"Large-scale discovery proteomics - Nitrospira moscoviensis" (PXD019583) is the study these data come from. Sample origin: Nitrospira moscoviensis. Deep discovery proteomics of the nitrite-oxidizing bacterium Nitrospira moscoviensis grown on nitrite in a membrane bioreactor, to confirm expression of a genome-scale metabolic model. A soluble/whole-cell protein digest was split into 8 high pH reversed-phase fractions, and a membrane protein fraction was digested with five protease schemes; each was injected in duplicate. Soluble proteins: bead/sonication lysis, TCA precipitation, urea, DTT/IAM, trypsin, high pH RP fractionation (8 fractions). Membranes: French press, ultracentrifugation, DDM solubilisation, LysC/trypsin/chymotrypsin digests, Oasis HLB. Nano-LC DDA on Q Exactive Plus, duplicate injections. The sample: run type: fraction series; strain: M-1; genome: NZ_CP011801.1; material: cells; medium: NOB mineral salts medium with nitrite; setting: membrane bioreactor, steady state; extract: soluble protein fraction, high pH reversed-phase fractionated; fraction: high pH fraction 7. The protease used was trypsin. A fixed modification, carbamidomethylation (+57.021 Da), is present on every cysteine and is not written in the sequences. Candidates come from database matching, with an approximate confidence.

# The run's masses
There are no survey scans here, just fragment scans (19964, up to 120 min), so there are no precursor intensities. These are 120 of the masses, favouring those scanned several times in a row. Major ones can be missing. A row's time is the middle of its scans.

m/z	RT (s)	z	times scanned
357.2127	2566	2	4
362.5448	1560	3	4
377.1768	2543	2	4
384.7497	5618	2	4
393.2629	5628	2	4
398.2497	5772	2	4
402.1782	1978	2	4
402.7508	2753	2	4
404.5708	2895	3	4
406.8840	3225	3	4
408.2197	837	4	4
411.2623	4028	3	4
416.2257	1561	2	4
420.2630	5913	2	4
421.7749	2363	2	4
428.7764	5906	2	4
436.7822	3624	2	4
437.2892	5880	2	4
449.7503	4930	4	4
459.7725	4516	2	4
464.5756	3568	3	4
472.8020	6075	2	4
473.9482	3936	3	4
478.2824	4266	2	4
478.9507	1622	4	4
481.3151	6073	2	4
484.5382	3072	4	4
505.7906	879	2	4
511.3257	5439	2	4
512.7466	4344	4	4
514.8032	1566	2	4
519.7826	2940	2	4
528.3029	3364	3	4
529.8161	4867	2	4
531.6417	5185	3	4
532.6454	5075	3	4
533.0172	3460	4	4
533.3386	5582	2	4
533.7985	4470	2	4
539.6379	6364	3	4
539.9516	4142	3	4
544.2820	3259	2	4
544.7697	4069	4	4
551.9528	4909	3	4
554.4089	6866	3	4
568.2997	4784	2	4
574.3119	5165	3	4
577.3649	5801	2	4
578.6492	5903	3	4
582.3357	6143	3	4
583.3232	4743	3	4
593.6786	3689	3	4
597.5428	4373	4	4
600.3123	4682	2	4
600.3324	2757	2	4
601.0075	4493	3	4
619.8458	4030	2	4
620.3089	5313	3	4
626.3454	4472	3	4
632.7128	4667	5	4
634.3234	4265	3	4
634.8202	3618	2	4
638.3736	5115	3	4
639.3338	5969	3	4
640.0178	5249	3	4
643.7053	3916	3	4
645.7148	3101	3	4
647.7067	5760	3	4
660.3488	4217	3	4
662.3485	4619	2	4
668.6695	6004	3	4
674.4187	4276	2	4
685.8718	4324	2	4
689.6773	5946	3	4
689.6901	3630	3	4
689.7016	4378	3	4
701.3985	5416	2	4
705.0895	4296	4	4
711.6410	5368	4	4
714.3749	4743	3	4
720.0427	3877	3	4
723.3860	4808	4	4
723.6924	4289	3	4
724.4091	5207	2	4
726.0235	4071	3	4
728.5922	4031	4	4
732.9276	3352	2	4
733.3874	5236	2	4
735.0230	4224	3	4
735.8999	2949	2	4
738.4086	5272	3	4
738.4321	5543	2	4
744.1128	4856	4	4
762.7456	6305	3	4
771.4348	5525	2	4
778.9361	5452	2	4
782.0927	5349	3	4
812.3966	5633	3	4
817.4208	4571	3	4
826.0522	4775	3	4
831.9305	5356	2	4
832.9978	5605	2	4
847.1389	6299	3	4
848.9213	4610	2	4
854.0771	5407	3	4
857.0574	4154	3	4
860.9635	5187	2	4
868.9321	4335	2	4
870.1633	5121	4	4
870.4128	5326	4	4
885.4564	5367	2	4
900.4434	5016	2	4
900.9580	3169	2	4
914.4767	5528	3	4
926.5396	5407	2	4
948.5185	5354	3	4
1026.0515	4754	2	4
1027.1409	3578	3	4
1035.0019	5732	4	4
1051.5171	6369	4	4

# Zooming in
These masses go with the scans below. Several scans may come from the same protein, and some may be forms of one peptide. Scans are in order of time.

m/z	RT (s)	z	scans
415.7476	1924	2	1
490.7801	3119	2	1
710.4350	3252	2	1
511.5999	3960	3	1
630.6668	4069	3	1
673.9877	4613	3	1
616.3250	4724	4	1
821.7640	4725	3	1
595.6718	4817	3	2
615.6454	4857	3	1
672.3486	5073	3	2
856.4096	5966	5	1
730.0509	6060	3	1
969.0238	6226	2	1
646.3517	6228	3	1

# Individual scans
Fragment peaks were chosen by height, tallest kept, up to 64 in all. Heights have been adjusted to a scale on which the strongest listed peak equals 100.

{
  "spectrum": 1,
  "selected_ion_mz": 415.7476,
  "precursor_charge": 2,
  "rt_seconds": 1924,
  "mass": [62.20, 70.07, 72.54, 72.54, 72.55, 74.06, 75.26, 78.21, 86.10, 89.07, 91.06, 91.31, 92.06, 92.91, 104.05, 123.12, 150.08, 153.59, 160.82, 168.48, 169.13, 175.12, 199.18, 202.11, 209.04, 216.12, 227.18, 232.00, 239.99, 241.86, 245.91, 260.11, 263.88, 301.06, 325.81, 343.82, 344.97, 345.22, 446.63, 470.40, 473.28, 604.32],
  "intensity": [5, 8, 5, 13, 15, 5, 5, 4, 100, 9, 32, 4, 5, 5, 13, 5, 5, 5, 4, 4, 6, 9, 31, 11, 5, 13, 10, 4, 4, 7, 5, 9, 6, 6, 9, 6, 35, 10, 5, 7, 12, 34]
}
Rank 1: LLMQVAR
Est. probability: 95%
Runners-up: nothing close
Protein: NAD-dependent aldehyde dehydrogenase (NITMOv2_4299, A0A0K2GIB6)
Marked peaks: 86.10 immonium L/I; 104.05 immonium M; 175.12 y(1); 199.18 a(2); 227.18 b(2); 260.11 int. MQ; 345.22 y(3); 473.28 y(4); 604.32 y(5)

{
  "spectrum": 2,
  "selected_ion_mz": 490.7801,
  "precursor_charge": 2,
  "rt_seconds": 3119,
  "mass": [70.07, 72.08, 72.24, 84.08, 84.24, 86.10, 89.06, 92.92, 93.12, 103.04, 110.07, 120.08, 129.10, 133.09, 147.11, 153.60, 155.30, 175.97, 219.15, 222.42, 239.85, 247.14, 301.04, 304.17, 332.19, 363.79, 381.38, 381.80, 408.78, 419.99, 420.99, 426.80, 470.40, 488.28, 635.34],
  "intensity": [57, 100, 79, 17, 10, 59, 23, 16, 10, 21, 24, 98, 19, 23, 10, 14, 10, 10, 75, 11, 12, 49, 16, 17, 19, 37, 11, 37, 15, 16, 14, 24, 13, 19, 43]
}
Rank 1: VFVFGVNAK
Est. probability: 99%
Runners-up: nothing close
Protein: Uncharacterized protein (NITMOv2_1067, A0A0K2G969)
Marked peaks: 72.08 immonium V; 84.08 immonium K-17; 120.08 immonium F; 129.10 y(1)-18; 147.11 y(1); 219.15 a(2); 247.14 b(2); 304.17 int. VFG; 332.19 y(3); 488.28 y(5); 635.34 y(6)

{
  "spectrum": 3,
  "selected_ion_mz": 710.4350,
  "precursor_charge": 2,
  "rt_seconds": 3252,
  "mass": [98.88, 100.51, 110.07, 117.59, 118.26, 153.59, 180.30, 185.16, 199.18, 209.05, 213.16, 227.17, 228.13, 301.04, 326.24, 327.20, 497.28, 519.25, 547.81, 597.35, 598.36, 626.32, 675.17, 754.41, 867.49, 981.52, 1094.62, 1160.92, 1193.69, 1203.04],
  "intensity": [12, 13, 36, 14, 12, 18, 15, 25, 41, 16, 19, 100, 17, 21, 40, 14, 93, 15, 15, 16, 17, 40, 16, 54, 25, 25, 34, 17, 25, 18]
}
Rank 1: LLVLNLKEPGAPR
Est. probability: 99%
Runners-up: nothing close
Protein: NAD-dependent aldehyde dehydrogenase (NITMOv2_4299, A0A0K2GIB6)
Marked peaks: 185.16 int. LV-28; 199.18 a(2); 213.16 int. LV; 227.17 b(2); 228.13 int. LN; 326.24 b(3); 327.20 int. VLN; 497.28 y(5); 547.81 y(10)^2; 597.35 y(11)^2; 626.32 y(6); 754.41 y(7); 867.49 y(8); 981.52 y(9); 1094.62 y(10); 1193.69 y(11)

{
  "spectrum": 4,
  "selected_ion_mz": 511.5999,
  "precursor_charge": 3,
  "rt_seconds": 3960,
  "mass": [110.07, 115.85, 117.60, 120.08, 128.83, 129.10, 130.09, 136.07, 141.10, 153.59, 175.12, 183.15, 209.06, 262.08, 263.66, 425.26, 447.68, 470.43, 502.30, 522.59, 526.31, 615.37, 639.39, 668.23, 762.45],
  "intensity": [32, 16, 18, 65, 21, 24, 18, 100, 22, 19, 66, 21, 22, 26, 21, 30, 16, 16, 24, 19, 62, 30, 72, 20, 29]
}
Rank 1: M[Oxidation]NYQDLILTLHR
Est. probability: 99%
Runners-up: nothing close
Protein: Glycine--tRNA ligase alpha subunit (glyQ, A0A0K2GF60)
Marked peaks: 110.07 immonium H; 136.07 immonium Y; 175.12 y(1); 262.08 b(2); 263.66 y(4)^2; 425.26 y(3); 526.31 y(4); 639.39 y(5); 668.23 b(5)

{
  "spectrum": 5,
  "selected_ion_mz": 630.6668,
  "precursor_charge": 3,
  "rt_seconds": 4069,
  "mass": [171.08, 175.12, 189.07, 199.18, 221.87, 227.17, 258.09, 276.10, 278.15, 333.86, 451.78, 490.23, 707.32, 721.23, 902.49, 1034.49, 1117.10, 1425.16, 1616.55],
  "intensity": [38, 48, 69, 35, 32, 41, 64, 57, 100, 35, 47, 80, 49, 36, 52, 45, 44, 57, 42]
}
Rank 1: MGSVVEATVLANVKPDMK picked at isotope +1
Est. probability: 90%
Runners-up: nothing close
Protein: NAD-dependent aldehyde dehydrogenase (NITMOv2_4299, A0A0K2GIB6)
Marked peaks: 189.07 b(2); 258.09 b(3)-18; 276.10 b(3); 278.15 y(2); 490.23 y(4); 902.49 y(8)

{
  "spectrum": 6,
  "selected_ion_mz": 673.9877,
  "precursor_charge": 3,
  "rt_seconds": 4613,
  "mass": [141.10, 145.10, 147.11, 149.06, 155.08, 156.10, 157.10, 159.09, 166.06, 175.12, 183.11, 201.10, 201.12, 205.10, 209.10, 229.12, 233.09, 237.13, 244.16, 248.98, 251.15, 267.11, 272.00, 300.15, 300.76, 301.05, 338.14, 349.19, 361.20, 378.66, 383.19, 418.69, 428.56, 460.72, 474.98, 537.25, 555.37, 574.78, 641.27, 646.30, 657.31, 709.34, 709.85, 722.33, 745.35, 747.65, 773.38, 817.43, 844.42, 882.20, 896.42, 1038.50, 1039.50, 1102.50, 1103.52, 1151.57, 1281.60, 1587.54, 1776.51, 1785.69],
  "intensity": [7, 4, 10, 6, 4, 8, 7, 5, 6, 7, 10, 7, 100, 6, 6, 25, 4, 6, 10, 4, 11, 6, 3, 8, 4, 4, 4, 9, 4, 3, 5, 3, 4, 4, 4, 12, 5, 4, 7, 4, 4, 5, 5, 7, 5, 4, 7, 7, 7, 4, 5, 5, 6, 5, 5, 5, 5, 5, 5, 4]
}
Rank 1: DIATMAHELGHAVHGMMAK
Est. probability: 99%
Runners-up: nothing close
Protein: Putative Oligoendopeptidase F (NITMOv2_3603, A0A0K2GGB6)
Marked peaks: 147.11 y(1); 201.12 a(2); 205.10 int. TM-28; 209.10 int. AH; 229.12 b(2); 233.09 int. TM; 237.13 int. VH; 267.11 int. HE; 300.15 b(3); 338.14 int. AHE; 349.19 y(3); 383.19 b(4)-18; 537.25 y(5); 709.34 y(13)^2; 709.85 y(13)^2 iso1; 722.33 b(7)-18; 773.38 y(7); 844.42 y(8); 896.42 y(17)^2; 1038.50 y(10); 1039.50 b(10); 1151.57 y(11)

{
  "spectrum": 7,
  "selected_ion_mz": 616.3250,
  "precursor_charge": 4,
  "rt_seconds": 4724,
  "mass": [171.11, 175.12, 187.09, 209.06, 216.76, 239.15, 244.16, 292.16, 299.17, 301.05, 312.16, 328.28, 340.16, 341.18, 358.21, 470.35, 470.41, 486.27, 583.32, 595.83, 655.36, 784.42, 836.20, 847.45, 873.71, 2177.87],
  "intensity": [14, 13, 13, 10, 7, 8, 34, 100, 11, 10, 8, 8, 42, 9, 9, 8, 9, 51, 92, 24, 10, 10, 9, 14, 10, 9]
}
Rank 1: VAQKLDELGVHFIEGGWPGANPK
Est. probability: 90%
Runners-up: nothing close
Protein: Citramalate synthase (NITMOv2_4464, A0A0K2GIQ1)
Marked peaks: 171.11 b(2); 244.16 y(2); 292.16 y(6)^2; 299.17 b(3); 340.16 int. PGAN; 341.18 y(3)-17; 358.21 y(3); 486.27 y(5); 583.32 y(6); 595.83 b(11)^2; 655.36 b(6); 784.42 b(7); 847.45 b(16)^2

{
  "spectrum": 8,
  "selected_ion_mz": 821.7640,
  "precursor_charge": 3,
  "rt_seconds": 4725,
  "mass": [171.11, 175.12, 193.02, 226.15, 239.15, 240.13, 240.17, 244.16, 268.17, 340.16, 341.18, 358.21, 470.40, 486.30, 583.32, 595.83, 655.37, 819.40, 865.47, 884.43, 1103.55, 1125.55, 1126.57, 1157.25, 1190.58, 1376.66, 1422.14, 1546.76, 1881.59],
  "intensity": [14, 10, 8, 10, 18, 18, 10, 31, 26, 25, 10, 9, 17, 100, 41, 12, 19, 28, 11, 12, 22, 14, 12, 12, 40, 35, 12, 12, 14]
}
Rank 1: VAQKLDELGVHFIEGGWPGANPK picked at isotope +1
Est. probability: 90%
Runners-up: nothing close
Protein: Citramalate synthase (NITMOv2_4464, A0A0K2GIQ1)
Marked peaks: 171.11 b(2); 226.15 y(2)-18; 244.16 y(2); 340.16 int. PGAN; 341.18 y(3)-17; 358.21 y(3); 583.32 y(6); 595.83 b(11)^2; 655.37 b(6); 1125.55 y(11)

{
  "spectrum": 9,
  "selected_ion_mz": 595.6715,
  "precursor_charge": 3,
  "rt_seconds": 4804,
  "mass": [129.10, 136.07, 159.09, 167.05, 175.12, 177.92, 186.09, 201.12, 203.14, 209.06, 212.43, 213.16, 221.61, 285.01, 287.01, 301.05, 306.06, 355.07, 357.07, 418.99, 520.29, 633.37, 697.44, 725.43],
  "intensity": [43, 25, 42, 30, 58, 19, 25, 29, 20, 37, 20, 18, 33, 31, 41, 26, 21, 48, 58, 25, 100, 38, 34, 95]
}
Rank 1: RLEVGAVLANEIPTFR
Est. probability: 90%
Runners-up: nothing close
Protein: NAD-dependent aldehyde dehydrogenase (NITMOv2_4299, A0A0K2GIB6)
Marked peaks: 175.12 y(1); 520.29 y(4); 633.37 y(5); 697.44 a(7); 725.43 b(7)

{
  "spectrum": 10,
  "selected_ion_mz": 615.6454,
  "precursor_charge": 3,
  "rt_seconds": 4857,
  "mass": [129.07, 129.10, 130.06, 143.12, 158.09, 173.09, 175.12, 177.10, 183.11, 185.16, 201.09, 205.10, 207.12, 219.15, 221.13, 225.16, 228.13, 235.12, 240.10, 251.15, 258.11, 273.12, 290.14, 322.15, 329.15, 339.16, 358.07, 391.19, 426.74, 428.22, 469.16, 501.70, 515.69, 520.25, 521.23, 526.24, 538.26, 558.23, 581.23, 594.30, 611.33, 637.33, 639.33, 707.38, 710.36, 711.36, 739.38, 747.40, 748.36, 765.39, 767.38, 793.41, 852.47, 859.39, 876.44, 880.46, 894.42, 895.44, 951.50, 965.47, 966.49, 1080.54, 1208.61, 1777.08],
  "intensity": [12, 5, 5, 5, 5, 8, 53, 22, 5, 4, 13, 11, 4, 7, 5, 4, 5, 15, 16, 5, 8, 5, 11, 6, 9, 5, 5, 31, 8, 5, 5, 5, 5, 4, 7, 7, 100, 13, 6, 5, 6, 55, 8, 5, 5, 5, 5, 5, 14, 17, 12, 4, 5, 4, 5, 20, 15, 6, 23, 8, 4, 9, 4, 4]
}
Rank 1: GFSPHLAGLAEQVFTDR
Est. probability: 99%
Runners-up: nothing close
Protein: Putative Oligoendopeptidase F (NITMOv2_3603, A0A0K2GGB6)
Marked peaks: 129.07 int. AG; 158.09 y(1)-17; 173.09 int. AE-28; 175.12 y(1); 177.10 a(2); 201.09 int. AE; 205.10 b(2); 207.12 int. PH-28; 228.13 int. QV; 235.12 int. PH; 240.10 int. EQ-18; 251.15 int. HL; 258.11 int. EQ; 273.12 y(2)-17; 290.14 y(2); 391.19 y(3); 520.25 y(4)-18; 521.23 y(4)-17; 526.24 b(5); 538.26 y(4); 611.33 a(6); 637.33 y(5); 639.33 b(6); 710.36 b(7); 739.38 a(8); 748.36 y(6)-17; 765.39 y(6); 767.38 b(8); 852.47 a(9); 880.46 b(9); 894.42 y(7); 951.50 b(10); 965.47 y(8); 1080.54 b(11); 1208.61 b(12)

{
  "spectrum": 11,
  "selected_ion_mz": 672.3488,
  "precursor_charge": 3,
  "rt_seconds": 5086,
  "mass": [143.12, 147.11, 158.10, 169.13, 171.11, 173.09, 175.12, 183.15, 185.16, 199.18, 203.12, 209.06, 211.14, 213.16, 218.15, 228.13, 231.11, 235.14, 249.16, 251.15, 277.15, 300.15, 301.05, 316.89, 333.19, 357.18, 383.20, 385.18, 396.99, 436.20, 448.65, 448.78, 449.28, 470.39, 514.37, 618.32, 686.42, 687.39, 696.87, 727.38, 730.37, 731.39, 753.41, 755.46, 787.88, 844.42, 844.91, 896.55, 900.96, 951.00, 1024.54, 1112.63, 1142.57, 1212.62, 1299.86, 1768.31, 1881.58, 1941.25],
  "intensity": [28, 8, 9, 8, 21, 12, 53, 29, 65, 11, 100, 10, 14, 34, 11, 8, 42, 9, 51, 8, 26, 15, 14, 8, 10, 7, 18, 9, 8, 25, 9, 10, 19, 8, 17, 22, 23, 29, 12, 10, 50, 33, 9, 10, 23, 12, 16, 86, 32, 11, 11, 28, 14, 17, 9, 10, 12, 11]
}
Rank 1: LYVADAGLACHLLGIDSAR
Est. probability: 90%
Runners-up: nothing close
Protein: ATPase (AAA+ superfamily) (NITMOv2_3901, A0A0K2GH46)
Marked peaks: 175.12 y(1); 249.16 a(2); 277.15 b(2); 333.19 y(3); 618.32 y(6); 727.38 y(14)^2; 1212.62 y(11)

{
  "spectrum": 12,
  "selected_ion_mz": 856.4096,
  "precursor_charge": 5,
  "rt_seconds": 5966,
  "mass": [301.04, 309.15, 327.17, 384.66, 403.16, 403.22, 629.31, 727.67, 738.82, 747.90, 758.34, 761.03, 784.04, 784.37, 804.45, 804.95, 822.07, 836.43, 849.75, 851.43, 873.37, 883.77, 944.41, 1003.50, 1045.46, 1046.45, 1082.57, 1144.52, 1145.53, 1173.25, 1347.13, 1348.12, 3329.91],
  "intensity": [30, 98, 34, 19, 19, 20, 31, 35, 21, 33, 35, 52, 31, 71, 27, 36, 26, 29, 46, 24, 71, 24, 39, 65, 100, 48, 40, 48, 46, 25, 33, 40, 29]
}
Rank 1: ACELAASHNQHLFDTLYHAVALTEPGATLVTADEQYYR picked at isotope +2
Est. probability: 50%
Runners-up: ACELAASHN[Deamidated]QHLFDTLYHAVALTEPGATLVTADEQYYR picked at isotope +1 (prob. 10%); anything else (prob. 40%)
A deamidated peptide is hard to tell from a heavier isotope of the unmodified one.
Protein: PIN domain-containing protein (NITMOv2_1050, A0A0K2G939), if the peptide is right
Marked peaks (best match): 327.17 int. PGAT; 403.16 int. CEL; 629.31 y(4); 758.34 y(5); 784.04 b(21)^3; 784.37 b(21)^3 iso1; 873.37 y(6); 944.41 y(7); 1045.46 y(8); 1144.52 y(9); 1347.13 b(24)^2

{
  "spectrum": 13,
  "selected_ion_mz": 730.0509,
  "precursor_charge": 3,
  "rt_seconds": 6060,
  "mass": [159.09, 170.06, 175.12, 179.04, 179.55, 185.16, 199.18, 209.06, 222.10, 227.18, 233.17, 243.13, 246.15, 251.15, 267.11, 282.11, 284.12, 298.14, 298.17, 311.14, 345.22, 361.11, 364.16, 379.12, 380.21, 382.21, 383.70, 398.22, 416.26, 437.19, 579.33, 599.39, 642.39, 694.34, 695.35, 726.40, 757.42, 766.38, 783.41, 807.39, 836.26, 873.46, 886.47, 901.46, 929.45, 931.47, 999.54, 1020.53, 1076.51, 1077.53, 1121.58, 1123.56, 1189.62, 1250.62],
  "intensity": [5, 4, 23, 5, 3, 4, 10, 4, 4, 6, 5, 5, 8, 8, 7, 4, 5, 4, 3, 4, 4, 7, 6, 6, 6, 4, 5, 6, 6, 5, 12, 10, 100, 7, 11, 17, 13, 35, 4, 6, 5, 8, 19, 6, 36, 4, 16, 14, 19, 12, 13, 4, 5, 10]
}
Rank 1: HLFPEAAYFLLEDPSIVAR
Est. probability: 99%
Runners-up: nothing close
Protein: ATPase (AAA+ superfamily) (NITMOv2_3901, A0A0K2GH46)
Marked peaks: 175.12 y(1); 199.18 int. LL-28; 227.18 int. LL; 243.13 int. LE; 246.15 y(2); 251.15 b(2); 298.14 int. PEA; 298.17 int. PSI; 311.14 int. YF; 345.22 y(3); 380.21 b(3)-18; 383.70 b(7)^2; 398.22 b(3); 642.39 y(6); 695.35 b(6); 757.42 y(7); 766.38 b(7); 886.47 y(8); 901.46 a(8); 929.45 b(8); 999.54 y(9); 1076.51 b(9)

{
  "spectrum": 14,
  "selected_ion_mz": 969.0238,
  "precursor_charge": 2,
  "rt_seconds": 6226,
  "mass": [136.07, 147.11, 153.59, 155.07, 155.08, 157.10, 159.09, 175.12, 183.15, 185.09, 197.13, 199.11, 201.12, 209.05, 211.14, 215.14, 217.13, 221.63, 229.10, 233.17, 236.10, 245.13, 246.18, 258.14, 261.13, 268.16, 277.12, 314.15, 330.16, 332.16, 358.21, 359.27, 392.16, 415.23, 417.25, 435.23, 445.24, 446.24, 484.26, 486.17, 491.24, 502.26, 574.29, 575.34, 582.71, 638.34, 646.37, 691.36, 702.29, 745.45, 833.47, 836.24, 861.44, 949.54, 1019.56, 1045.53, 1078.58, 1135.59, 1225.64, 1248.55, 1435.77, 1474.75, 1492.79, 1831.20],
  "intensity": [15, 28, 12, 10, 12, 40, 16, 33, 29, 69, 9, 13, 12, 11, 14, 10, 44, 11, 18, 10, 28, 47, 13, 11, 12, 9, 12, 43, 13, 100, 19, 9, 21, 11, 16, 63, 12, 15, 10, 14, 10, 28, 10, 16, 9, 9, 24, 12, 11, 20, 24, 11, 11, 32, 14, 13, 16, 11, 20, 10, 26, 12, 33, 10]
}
Rank 1: SPFLGPLFEGFVASEIVK
Est. probability: 99%
Runners-up: nothing close
Protein: ATPase (AAA+ superfamily) (NITMOv2_3901, A0A0K2GH46)
Marked peaks: 147.11 y(1); 155.08 int. GP; 157.10 a(2); 183.15 int. PL-28; 185.09 b(2); 211.14 int. PL; 217.13 int. PF-28; 245.13 int. PF; 246.18 y(2); 258.14 int. VAS; 268.16 int. LGP; 277.12 int. FE; 314.15 b(3)-18; 330.16 int. SEI; 332.16 b(3); 358.21 int. PFL; 359.27 y(3); 415.23 int. PFLG; 417.25 a(4); 445.24 b(4); 484.26 b(5)-18; 502.26 b(5); 575.34 y(5); 646.37 y(6); 745.45 y(7); 949.54 y(9); 1045.53 b(10); 1078.58 y(10); 1225.64 y(11); 1435.77 y(13); 1492.79 y(14)

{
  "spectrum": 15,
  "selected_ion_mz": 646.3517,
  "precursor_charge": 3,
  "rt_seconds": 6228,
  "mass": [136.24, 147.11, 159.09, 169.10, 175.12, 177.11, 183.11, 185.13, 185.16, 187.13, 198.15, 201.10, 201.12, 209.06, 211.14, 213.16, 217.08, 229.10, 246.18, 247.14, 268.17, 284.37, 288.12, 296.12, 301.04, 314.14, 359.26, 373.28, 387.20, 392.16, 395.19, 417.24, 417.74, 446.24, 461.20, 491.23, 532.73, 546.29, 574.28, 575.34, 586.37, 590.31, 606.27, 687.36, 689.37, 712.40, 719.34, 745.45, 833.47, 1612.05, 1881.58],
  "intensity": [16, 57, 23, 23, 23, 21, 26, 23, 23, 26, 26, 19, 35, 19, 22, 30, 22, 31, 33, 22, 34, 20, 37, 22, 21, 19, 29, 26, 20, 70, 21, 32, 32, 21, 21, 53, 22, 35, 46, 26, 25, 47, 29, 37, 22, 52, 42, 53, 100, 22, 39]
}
Same neutral mass as scan 14, at another charge and at about the same time. Shared peaks include that scan's y(1), y(2), y(3), y(5) and y(7).
Rank 1: SPFLGPLFEGFVASEIVK
Est. probability: 90%
Runners-up: nothing close
Protein: ATPase (AAA+ superfamily) (NITMOv2_3901, A0A0K2GH46)
Marked peaks: 147.11 y(1); 246.18 y(2); 359.26 y(3); 575.34 y(5); 712.40 b(7); 745.45 y(7)

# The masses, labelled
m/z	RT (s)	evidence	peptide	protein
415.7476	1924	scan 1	LLMQVAR	NAD-dependent aldehyde dehydrogenase (A0A0K2GIB6)
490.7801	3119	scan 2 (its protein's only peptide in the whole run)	VFVFGVNAK	Uncharacterized protein (A0A0K2G969) (rests on one peptide)
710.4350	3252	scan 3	LLVLNLKEPGAPR	NAD-dependent aldehyde dehydrogenase (A0A0K2GIB6)
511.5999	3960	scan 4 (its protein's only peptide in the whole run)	M[Oxidation]NYQDLILTLHR	glyQ (rests on one peptide)
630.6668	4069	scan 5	MGSVVEATVLANVKPDMK picked at isotope +1	NAD-dependent aldehyde dehydrogenase (A0A0K2GIB6)
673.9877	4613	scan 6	DIATMAHELGHAVHGMMAK	Putative Oligoendopeptidase F (A0A0K2GGB6)
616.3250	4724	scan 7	VAQKLDELGVHFIEGGWPGANPK	Citramalate synthase (A0A0K2GIQ1)
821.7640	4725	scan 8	VAQKLDELGVHFIEGGWPGANPK picked at isotope +1	Citramalate synthase (A0A0K2GIQ1)
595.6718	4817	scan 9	RLEVGAVLANEIPTFR	NAD-dependent aldehyde dehydrogenase (A0A0K2GIB6)
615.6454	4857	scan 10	GFSPHLAGLAEQVFTDR	Putative Oligoendopeptidase F (A0A0K2GGB6)
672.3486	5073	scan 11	LYVADAGLACHLLGIDSAR	ATPase (AAA+ superfamily) (A0A0K2GH46)
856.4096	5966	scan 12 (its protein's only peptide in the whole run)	ACELAASHNQHLFDTLYHAVALTEPGATLVTADEQYYR picked at isotope +2 (only a guess)	PIN domain-containing protein (A0A0K2G939), if the peptide is right (rests on one peptide)
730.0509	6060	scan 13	HLFPEAAYFLLEDPSIVAR	ATPase (AAA+ superfamily) (A0A0K2GH46)
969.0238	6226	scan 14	SPFLGPLFEGFVASEIVK	ATPase (AAA+ superfamily) (A0A0K2GH46)
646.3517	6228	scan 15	SPFLGPLFEGFVASEIVK	ATPase (AAA+ superfamily) (A0A0K2GH46)

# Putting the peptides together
- Scans 1, 3, 5 and 9: 4 peptides of NAD-dependent aldehyde dehydrogenase (NITMOv2_4299, A0A0K2GIB6). These scans cover residues 302-308, 354-371, 422-437 and 468-480 of its 480 residues.
- Scans 6 and 10: 2 peptides of Putative Oligoendopeptidase F (NITMOv2_3603, A0A0K2GGB6). These scans cover residues 337-353 and 390-408 of its 603 residues.
- Scans 11, 13, 14 and 15: 3 peptides of ATPase (AAA+ superfamily) (NITMOv2_3901, A0A0K2GH46). These scans cover residues 38-56, 248-266 and 271-288 of its 390 residues.